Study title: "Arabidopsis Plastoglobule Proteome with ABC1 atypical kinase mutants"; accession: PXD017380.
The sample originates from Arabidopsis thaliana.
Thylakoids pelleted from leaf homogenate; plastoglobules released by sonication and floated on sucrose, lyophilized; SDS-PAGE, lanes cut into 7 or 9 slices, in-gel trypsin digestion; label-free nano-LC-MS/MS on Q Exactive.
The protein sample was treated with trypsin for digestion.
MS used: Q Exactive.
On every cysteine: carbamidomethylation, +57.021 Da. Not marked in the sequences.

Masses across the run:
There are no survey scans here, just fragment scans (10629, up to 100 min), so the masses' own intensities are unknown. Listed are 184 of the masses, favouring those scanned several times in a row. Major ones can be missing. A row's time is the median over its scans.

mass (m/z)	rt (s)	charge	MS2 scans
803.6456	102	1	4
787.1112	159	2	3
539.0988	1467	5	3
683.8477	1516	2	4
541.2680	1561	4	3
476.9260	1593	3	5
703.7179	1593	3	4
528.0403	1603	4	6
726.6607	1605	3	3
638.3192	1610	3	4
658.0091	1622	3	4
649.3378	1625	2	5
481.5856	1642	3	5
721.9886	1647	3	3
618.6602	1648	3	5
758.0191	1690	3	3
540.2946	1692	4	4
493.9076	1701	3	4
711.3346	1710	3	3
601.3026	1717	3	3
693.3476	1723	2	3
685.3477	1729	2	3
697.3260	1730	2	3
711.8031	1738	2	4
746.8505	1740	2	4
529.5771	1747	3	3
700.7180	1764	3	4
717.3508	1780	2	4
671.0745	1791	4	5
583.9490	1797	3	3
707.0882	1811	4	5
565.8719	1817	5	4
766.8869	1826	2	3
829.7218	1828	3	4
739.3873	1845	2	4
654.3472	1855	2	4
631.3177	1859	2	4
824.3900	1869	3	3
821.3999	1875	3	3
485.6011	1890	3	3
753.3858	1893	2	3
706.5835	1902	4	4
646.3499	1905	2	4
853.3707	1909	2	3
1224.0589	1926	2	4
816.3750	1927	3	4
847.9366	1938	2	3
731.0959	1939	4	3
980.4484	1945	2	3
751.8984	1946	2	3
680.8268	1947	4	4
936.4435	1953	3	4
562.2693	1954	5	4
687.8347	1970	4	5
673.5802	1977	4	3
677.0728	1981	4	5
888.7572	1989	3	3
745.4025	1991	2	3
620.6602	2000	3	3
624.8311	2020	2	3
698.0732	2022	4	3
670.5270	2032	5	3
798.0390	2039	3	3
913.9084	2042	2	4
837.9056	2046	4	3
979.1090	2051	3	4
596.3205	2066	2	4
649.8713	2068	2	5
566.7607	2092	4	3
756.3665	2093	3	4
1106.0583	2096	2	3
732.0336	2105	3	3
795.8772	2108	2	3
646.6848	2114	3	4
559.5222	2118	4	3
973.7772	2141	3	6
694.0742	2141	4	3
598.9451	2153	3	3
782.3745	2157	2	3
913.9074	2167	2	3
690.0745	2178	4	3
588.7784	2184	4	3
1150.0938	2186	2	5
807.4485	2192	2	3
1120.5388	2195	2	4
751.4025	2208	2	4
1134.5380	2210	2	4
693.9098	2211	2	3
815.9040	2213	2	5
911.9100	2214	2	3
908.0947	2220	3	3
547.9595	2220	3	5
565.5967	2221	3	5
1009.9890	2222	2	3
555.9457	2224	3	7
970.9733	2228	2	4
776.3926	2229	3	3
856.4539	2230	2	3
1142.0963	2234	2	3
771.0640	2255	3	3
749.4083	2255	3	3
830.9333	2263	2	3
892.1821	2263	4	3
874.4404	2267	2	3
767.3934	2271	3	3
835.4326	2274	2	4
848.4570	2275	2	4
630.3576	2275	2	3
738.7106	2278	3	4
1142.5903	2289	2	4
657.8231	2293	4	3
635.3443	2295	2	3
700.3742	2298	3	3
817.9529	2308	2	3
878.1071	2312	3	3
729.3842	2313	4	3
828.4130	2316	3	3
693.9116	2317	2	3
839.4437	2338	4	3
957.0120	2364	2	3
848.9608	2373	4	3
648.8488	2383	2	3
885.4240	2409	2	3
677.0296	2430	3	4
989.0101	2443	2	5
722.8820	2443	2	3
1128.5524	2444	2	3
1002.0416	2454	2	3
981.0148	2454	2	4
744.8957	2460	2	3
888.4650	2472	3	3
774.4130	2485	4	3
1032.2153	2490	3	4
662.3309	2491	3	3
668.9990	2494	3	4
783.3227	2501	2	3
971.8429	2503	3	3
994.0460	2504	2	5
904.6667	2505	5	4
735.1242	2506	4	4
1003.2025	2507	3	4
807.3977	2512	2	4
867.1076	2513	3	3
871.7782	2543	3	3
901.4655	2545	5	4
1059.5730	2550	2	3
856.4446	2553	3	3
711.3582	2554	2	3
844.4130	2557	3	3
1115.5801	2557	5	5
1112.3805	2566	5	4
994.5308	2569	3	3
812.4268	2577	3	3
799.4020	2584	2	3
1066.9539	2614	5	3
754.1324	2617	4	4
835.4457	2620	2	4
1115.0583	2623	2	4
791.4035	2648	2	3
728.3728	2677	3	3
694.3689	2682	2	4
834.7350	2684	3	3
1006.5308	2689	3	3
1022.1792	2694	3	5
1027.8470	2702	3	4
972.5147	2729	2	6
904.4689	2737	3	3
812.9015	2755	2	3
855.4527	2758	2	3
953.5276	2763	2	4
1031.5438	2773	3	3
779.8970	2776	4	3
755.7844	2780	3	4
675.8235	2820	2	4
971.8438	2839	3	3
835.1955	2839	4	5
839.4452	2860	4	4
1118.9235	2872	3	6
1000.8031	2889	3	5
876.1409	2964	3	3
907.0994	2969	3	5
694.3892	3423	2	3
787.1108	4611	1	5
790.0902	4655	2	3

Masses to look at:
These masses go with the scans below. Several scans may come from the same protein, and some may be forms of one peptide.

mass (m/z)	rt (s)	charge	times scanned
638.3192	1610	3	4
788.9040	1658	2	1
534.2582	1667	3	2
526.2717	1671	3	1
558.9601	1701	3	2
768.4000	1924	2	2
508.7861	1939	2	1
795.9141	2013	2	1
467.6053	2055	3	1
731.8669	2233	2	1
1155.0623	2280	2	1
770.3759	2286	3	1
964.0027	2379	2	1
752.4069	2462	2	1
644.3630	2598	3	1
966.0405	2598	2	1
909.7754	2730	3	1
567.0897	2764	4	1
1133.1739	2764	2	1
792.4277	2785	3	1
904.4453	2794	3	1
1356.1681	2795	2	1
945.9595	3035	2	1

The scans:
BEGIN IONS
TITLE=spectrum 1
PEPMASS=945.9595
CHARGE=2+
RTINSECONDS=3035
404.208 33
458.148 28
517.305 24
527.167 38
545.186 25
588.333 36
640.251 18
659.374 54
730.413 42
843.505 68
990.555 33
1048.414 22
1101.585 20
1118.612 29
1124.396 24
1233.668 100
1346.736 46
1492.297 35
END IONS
Fragment annotation: 404.208 [y4], 517.305 [y5 +I], 588.333 [y6 +A], 659.374 [y7 +A], 730.413 [y8 +A], 843.505 [y9 +L], 990.555 [y10 +F], 1118.612 [y11 +Q], 1233.668 [y12 +D], 1346.736 [y13 +L], 458.148 [b4], 545.186 [b5 +S], 1048.414 [b9], 1101.585 [y11-NH3], 527.167 [b5-H2O], 640.251 [b6-H2O]
Peptide call: [Acetyl]-ADNDSLDQFLAAAIDAAK (99%)

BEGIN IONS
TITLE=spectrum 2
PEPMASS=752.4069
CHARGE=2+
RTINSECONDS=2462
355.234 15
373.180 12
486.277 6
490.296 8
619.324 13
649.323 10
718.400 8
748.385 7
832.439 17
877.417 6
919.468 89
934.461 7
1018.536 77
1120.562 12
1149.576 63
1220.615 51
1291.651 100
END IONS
Fragment annotation: 619.324 [y5], 718.400 [y6 +V], 832.439 [y7 +N], 919.468 [y8 +S], 1018.536 [y9 +V], 1149.576 [y10 +M], 1220.615 [y11 +A], 1291.651 [y12 +A], 355.234 [b4], 486.277 [b5 +M]
Peptide call: VIAAMVSNVEAMIR (99%)

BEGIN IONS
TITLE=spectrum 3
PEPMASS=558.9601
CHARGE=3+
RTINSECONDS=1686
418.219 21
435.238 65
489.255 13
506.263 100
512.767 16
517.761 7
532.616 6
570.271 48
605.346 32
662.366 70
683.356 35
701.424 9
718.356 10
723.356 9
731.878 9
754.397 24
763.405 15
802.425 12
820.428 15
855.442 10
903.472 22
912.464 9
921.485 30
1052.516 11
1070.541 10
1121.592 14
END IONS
Fragment annotation: 435.238 [y3 +PYR], 506.263 [y4 +A], 605.346 [y5 +V], 662.366 [y6 +G], 763.405 [y7 +T], 820.428 [y8 +G], 921.485 [y9 +T], 802.425 [y15++], 570.271 [b5], 683.356 [b6 +I], 754.397 [b7 +A], 855.442 [b8 +T], 912.464 [b9 +G], 1070.541 [b11 +TG], 489.255 [y4-NH3], 903.472 [y9-H2O], 1052.516 [b11-H2O]
Peptide call: ATHIM[Oxidation]IATGTGVAPYR (99%)

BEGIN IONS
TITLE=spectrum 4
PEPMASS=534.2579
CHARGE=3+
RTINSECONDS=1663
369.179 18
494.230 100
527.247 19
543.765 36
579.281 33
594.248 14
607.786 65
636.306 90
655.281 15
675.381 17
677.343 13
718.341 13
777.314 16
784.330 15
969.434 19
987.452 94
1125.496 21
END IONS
Fragment annotation: 777.314 [y7], 987.452 [y9 +PI], 494.230 [y9++], 543.765 [y10++ +V], 579.281 [y11++ +A], 607.786 [y12++ +G], 969.434 [y9-H2O], 369.179 [b4-H2O], 655.281 [internal-PIPHAD[Cation:Al]]
Peptide call: EGVTGAVPIPHADEGK plus an aluminium ion in place of three protons (+23.958 Da), site not determined (40%); other (60%)

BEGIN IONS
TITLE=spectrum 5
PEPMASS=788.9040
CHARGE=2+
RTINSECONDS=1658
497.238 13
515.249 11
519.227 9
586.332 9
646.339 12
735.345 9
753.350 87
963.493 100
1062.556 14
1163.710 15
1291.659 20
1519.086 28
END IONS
Fragment annotation: 753.350 [y7], 963.493 [y9 +PI], 1062.556 [y10 +V], 1291.659 [y13 +TGA], 646.339 [y13++], 515.249 [b6], 735.345 [y7-H2O], 497.238 [b6-H2O]
Peptide call: EGVTGAVPIPHADEGK (90%)

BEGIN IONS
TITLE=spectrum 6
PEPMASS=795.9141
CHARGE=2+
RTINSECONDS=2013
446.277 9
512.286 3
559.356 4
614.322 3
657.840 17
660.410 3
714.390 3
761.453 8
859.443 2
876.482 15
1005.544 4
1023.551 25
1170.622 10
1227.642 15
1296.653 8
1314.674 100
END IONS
Fragment annotation: 446.277 [y4], 559.356 [y5 +I], 660.410 [y6 +T], 761.453 [y7 +T], 876.482 [y8 +D], 1023.551 [y9 +F], 1170.622 [y10 +F], 1227.642 [y11 +G], 614.322 [y11++], 1314.674 [y12 +S], 657.840 [y12++], 714.390 [y13++ +I], 1005.544 [y9-H2O], 1296.653 [y12-H2O]
Peptide call: YISGFFDTTIGNKK (99%)

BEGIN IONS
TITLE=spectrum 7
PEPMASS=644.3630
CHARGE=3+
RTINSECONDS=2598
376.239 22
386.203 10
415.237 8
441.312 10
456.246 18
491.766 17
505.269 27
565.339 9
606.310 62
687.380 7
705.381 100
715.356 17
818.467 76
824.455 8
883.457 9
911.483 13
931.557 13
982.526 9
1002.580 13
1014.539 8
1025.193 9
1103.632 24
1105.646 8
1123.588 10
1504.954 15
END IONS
Fragment annotation: 505.269 [y5], 606.310 [y6 +T], 705.381 [y7 +V], 818.467 [y8 +L], 931.557 [y9 +L], 1002.580 [y10 +A], 1103.632 [y11 +T], 386.203 [b4], 715.356 [b7 +SEL], 687.380 [y7-H2O], 911.483 [b9-H2O], 982.526 [b10-H2O]
Peptide call: VSAQSELLTALLVTEAGTK (99%)

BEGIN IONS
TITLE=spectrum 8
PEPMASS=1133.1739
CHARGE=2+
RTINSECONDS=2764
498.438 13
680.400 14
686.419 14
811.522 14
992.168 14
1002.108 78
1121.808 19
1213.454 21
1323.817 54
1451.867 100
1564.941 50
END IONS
Fragment annotation: 811.522 [y7], 1323.817 [y13], 1451.867 [y14 +Q], 1564.941 [y15 +L], 1002.108 [y19++], 680.400 [internal-PLDLLQ]
Peptide call: YVPLDLLQGASVVVLANLKPR (90%)

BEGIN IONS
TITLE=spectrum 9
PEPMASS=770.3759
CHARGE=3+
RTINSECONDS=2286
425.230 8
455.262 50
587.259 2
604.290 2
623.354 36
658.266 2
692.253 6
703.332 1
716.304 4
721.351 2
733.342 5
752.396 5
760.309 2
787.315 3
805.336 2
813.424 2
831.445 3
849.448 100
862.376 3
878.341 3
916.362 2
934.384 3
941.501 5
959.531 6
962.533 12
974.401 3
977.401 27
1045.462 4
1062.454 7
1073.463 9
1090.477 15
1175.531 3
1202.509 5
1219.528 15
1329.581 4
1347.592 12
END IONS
Fragment annotation: 455.262 [y4], 623.354 [y6 +PA], 752.396 [y7 +E], 849.448 [y8 +P], 425.230 [y8++], 962.533 [y9 +L], 604.290 [b5], 862.376 [b7 +EE], 977.401 [b8 +D], 1090.477 [b9 +L], 1219.528 [b10 +E], 1347.592 [b11 +Q], 831.445 [y8-H2O], 587.259 [b5-NH3], 716.304 [b6-NH3], 1073.463 [b9-NH3], 1202.509 [b10-NH3], 1329.581 [b11-H2O]
Peptide call: VWFGNEEDLEQLPEPAPPNK (99%)

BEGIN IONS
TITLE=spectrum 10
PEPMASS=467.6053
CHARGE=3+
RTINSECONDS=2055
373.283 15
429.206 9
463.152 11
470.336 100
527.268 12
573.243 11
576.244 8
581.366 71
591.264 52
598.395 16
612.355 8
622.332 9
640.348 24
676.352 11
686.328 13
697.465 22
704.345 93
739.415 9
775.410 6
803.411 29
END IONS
Fragment annotation: 373.283 [y3 +LLK], 470.336 [y4 +P], 598.395 [y5 +Q], 697.465 [y6 +V], 591.264 [b4], 704.345 [b5 +L], 803.411 [b6 +V], 581.366 [y5-NH3], 640.348 [b5-CH4SO], 686.328 [b5-H2O], 739.415 [b6-CH4SO], 676.352 [a5]
Peptide call: KM[Oxidation]WELVQPLLK (99%)

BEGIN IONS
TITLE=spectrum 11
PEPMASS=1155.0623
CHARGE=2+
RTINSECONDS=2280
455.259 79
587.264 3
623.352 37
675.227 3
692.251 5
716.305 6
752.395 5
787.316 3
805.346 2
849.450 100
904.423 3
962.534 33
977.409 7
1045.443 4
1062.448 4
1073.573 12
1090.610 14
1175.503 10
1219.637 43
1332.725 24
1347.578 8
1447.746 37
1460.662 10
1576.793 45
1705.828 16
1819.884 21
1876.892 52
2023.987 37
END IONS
The same neutral mass as scan 9, in a different charge state and at about the same time. Recurring here: that scan's b8, b11, y4, y6, y7, y8 and y9.
Fragment annotation: 455.259 [y4], 623.352 [y6 +PA], 752.395 [y7 +E], 849.450 [y8 +P], 962.534 [y9 +L], 1090.610 [y10 +Q], 1219.637 [y11 +E], 1332.725 [y12 +L], 1447.746 [y13 +D], 1576.793 [y14 +E], 1705.828 [y15 +E], 1819.884 [y16 +N], 1876.892 [y17 +G], 2023.987 [y18 +F], 977.409 [b8], 1347.578 [b11 +LEQ], 1460.662 [b12 +L], 1073.573 [y10-NH3], 587.264 [b5-NH3], 716.305 [b6-NH3]
Peptide call: VWFGNEEDLEQLPEPAPPNK (99%)

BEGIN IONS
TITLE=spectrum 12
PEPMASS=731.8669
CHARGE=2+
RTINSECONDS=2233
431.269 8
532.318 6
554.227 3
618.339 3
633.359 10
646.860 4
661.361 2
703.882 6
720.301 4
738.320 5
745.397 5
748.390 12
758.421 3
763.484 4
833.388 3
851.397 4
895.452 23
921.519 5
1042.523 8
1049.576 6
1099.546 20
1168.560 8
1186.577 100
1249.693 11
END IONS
Against scan 6, this peptide measures about 128.09 Da lighter. Moved by the same mass: that scan's y5 to 431.269 (y4 here), y6 to 532.318 (y5 here), y7 to 633.359 (y6 here), y8 to 748.390 (y7 here), y9 to 895.452 (y8 here).
Fragment annotation: 431.269 [y4], 532.318 [y5 +T], 633.359 [y6 +T], 748.390 [y7 +D], 895.452 [y8 +F], 1042.523 [y9 +F], 1099.546 [y10 +G], 1186.577 [y11 +S], 1168.560 [y11-H2O]
Peptide call: YISGFFDTTIGNK (99%)

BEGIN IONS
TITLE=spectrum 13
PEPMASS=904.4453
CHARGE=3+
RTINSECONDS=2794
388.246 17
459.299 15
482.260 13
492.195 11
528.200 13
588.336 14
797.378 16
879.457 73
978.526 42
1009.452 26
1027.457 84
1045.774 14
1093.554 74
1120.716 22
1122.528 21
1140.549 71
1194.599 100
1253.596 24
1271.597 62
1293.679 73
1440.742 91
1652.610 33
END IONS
Fragment annotation: 459.299 [y5], 588.336 [y6 +E], 879.457 [y8 +YQ], 978.526 [y9 +V], 1093.554 [y10 +D], 1194.599 [y11 +T], 1293.679 [y12 +V], 1440.742 [y13 +F], 1027.457 [b10], 1140.549 [b11 +I], 1271.597 [b12 +M], 482.260 [b5-H2O], 1009.452 [b10-H2O], 1122.528 [b11-H2O]
Peptide call: ETLGVDDPAEIMFVTDVYQEAVAAK (90%)

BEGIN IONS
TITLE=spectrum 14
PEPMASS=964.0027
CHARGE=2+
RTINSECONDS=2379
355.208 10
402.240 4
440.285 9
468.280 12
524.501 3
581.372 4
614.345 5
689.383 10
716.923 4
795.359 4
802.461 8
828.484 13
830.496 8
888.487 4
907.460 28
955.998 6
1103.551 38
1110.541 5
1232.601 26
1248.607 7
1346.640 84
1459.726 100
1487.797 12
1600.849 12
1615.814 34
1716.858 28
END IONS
Fragment annotation: 689.383 [y6], 802.461 [y7 +I], 1103.551 [y10 +GED], 1232.601 [y11 +E], 1346.640 [y12 +N], 1459.726 [y13 +I], 1615.814 [y15 +GV], 1716.858 [y16 +T], 907.460 [y17++ +P], 468.280 [b5], 581.372 [b6 +I]
Peptide call: LPTGVINEGEDIWTGVAR (99%)

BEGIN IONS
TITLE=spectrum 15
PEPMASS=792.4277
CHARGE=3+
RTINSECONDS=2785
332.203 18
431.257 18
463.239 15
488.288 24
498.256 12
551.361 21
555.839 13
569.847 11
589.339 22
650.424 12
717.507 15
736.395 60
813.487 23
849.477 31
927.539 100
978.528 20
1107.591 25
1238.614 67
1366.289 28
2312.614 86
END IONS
Fragment annotation: 431.257 [y4], 488.288 [y5 +G], 589.339 [y6 +T], 736.395 [y7 +F], 849.477 [y8 +L], 978.528 [y9 +E], 1238.614 [y11 +ME], 551.361 [b6], 650.424 [b7 +V], 813.487 [b8 +Y], 927.539 [b9 +N]
Peptide call: VPVVGVVYNPIMEELFTGVQGK (99%)

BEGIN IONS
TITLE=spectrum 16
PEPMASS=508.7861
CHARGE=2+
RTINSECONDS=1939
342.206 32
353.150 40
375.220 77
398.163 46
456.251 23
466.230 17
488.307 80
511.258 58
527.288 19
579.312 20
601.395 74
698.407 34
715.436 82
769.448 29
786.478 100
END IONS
Fragment annotation: 375.220 [y3 +DIK], 488.307 [y4 +L], 601.395 [y5 +L], 715.436 [y6 +N], 786.478 [y7 +A], 698.407 [y6-NH3], 769.448 [y7-NH3], 398.163 [b4-H2O], 511.258 [b5-H2O]
Peptide call: ETANLLDIK (99%)

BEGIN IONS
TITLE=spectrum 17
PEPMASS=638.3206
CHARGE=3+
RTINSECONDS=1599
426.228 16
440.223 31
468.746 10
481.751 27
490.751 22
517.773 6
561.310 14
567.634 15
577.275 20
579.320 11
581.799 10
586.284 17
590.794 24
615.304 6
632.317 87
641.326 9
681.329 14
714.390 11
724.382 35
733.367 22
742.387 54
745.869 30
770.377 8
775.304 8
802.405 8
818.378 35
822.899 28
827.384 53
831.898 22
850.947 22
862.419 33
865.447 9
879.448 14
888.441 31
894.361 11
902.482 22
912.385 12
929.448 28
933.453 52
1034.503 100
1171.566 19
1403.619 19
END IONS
Fragment annotation: 632.317 [y5], 733.367 [y6 +T], 862.419 [y7 +E], 933.453 [y8 +A], 1034.503 [y9 +T], 1171.566 [y10 +H], 586.284 [y10++], 831.898 [y14++], 888.441 [y15++ +L], 579.320 [b5], 742.387 [b6 +Y], 879.448 [b7 +H], 440.223 [b7++], 490.751 [b8++ +T], 590.794 [b10++ +AE], 641.326 [b11++ +T], 827.384 [b14++ +QED], 615.304 [y5-NH3], 577.275 [y10-H2O++], 822.899 [y14-H2O++], 561.310 [b5-H2O], 724.382 [b6-H2O], 481.751 [b8-H2O++], 818.378 [b14-H2O++], 714.390 [a6]
Peptide call: HLNLTYHTAETQEDIK (99%)

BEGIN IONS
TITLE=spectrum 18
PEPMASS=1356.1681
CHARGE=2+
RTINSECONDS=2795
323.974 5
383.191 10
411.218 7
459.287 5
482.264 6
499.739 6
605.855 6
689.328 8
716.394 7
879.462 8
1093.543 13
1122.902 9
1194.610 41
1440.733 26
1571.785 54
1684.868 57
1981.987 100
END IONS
Same neutral mass as scan 13, at another charge and at about the same time. The peaks in common include scan 13's y8, y10, y11 and y13.
Fragment annotation: 459.287 [y5], 716.394 [y7 +QE], 879.462 [y8 +Y], 1093.543 [y10 +DV], 1194.610 [y11 +T], 1440.733 [y13 +FV], 1571.785 [y14 +M], 1684.868 [y15 +I], 1981.987 [y18 +PAE], 383.191 [b4-H2O], 482.264 [b5-H2O], 689.328 [internal-PAEIMF]
Peptide call: ETLGVDDPAEIMFVTDVYQEAVAAK (90%)

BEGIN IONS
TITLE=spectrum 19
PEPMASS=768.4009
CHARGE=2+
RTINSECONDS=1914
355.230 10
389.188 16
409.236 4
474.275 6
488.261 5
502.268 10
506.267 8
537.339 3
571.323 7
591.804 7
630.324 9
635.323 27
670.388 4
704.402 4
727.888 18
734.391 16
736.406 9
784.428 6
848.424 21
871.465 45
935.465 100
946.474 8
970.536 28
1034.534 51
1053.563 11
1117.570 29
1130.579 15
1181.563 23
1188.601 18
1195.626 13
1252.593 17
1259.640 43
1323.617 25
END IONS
Against scan 2, this peptide measures about 31.99 Da heavier. Recurring here: that scan's b4. Moved by the same mass: scan 2's y10 to 1181.563, y11 to 1252.593, y12 to 1323.617.
Fragment annotation: 506.267 [y4], 635.323 [y5 +E], 734.391 [y6 +V], 848.424 [y7 +N], 935.465 [y8 +S], 1034.534 [y9 +V], 1181.563 [y10 +M[Oxidation]], 1252.593 [y11 +A], 1323.617 [y12 +A], 355.230 [b4], 502.268 [b5 +M[Oxidation]], 488.261 [y4-H2O], 670.388 [y6-CH4SO], 784.428 [y7-CH4SO], 871.465 [y8-CH4SO], 1117.570 [y10-CH4SO], 1188.601 [y11-CH4SO], 1259.640 [y12-CH4SO], 537.339 [b6-CH4SO], 474.275 [a5]
Peptide call: VIAAM[Oxidation]VSNVEAM[Oxidation]IR (99%)

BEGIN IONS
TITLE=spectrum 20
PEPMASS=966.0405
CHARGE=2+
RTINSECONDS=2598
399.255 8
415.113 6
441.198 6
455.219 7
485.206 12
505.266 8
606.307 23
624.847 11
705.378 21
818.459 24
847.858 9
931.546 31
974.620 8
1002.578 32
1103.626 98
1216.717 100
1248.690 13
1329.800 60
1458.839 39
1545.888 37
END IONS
The same neutral mass as scan 7, in a different charge state and at about the same time. The peaks in common include that scan's y5, y6, y7, y8, y9, y10 and y11.
Fragment annotation: 505.266 [y5], 606.307 [y6 +T], 705.378 [y7 +V], 818.459 [y8 +L], 931.546 [y9 +L], 1002.578 [y10 +A], 1103.626 [y11 +T], 1216.717 [y12 +L], 1329.800 [y13 +L], 1458.839 [y14 +E], 1545.888 [y15 +S], 455.219 [b5-H2O]
Peptide call: VSAQSELLTALLVTEAGTK (99%)

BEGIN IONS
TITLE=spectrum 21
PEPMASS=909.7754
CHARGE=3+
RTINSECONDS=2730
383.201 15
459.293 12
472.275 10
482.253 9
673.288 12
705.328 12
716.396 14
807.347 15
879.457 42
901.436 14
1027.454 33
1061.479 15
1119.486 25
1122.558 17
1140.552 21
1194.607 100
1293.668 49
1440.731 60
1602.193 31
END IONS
Relative to scan 18, this peptide measures about 15.98 Da heavier. Recurring here: scan 18's y5, y7, y8, y11 and y13.
Fragment annotation: 459.293 [y5], 716.396 [y7 +QE], 879.457 [y8 +Y], 1194.607 [y11 +TDV], 1293.668 [y12 +V], 1440.731 [y13 +F], 1027.454 [b10], 1140.552 [b11 +I], 482.253 [b5-H2O], 705.328 [internal-PAEIM[Oxidation]F]
Peptide call: ETLGVDDPAEIM[Oxidation]FVTDVYQEAVAAK (90%)

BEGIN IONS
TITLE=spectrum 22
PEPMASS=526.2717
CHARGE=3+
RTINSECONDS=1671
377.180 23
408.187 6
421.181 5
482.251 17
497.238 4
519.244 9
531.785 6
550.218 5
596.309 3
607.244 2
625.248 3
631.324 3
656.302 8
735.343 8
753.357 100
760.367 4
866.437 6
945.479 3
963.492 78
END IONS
Fragment annotation: 519.244 [y5], 656.302 [y6 +H], 753.357 [y7 +P], 377.180 [y7++], 866.437 [y8 +I], 963.492 [y9 +P], 482.251 [y9++], 531.785 [y10++ +V], 735.343 [y7-H2O], 945.479 [y9-H2O], 497.238 [b6-H2O], 596.309 [b7-H2O], 421.181 [internal-PHAD], 631.324 [internal-PIPHAD]
Peptide call: EGVTGAVPIPHADEGK (90%)

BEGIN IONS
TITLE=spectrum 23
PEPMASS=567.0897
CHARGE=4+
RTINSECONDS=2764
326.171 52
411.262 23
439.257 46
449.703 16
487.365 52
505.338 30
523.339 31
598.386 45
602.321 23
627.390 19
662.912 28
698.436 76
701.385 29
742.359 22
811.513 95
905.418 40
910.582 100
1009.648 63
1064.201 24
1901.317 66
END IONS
Fragment annotation: 627.390 [y5], 698.436 [y6 +A], 811.513 [y7 +L], 910.582 [y8 +V], 1009.648 [y9 +V], 598.386 [y11++ +SV], 701.385 [b6], 326.171 [internal-PLD], 439.257 [internal-PLDL]
Peptide call: YVPLDLLQGASVVVLANLKPR (90%)

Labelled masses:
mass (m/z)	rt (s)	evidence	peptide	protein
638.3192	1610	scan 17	HLNLTYHTAETQEDIK	At5g53850
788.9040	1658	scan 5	EGVTGAVPIPHADEGK	At5g53850
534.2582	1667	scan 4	EGVTGAVPIPHADEGK plus an aluminium ion in place of three protons (+23.958 Da), site not determined (only a guess)	At5g53850, if the peptide is right
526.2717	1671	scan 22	EGVTGAVPIPHADEGK	At5g53850
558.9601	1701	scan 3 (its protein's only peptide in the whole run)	ATHIM[Oxidation]IATGTGVAPYR	RFNR1 (or a close relative) (rests on one peptide)
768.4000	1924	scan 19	VIAAM[Oxidation]VSNVEAM[Oxidation]IR	At5g53850
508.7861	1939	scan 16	ETANLLDIK	F24G16.250
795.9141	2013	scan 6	YISGFFDTTIGNKK	At5g53850
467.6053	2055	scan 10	KM[Oxidation]WELVQPLLK	F24G16.250
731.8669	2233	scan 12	YISGFFDTTIGNK	At5g53850
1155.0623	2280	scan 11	VWFGNEEDLEQLPEPAPPNK	F24G16.250
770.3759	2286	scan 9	VWFGNEEDLEQLPEPAPPNK	F24G16.250
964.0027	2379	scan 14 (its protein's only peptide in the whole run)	LPTGVINEGEDIWTGVAR	NUDT7 (rests on one peptide)
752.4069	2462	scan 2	VIAAMVSNVEAMIR	At5g53850
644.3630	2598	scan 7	VSAQSELLTALLVTEAGTK	VTC4
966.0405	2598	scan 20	VSAQSELLTALLVTEAGTK	VTC4
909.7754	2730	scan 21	ETLGVDDPAEIM[Oxidation]FVTDVYQEAVAAK	At5g53850
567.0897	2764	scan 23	YVPLDLLQGASVVVLANLKPR	F24G16.250
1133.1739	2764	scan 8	YVPLDLLQGASVVVLANLKPR	F24G16.250
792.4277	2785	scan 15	VPVVGVVYNPIMEELFTGVQGK	VTC4
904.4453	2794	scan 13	ETLGVDDPAEIMFVTDVYQEAVAAK	At5g53850
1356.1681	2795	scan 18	ETLGVDDPAEIMFVTDVYQEAVAAK	At5g53850
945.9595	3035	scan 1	[Acetyl]-ADNDSLDQFLAAAIDAAK	VTC4

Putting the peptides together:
- Scans 1, 7, 15 and 20: 3 peptides of Inositol-phosphate phosphatase (VTC4, Q9M8S8). These scans cover residues 2-19, 117-138 and 149-167 of its 271 residues.
- Scans 2, 5, 6, 12, 13, 17, 18, 19, 21 and 22: 6 peptides of Probable bifunctional methylthioribulose-1-phosphate dehydratase/enolase-phosphatase E1 (At5g53850, Q9FN41). These scans cover residues 297-312, 324-339, 342-355, 428-441 and 451-475 of its 507 residues. Scan 4 may belong here too.
- Scans 8, 9, 10, 11, 16 and 23: 4 peptides of Nucleic acid-binding, OB-fold-like protein (F24G16.250, Q9M1X8). These scans cover residues 104-112, 150-170, 207-226 and 231-241 of its 273 residues.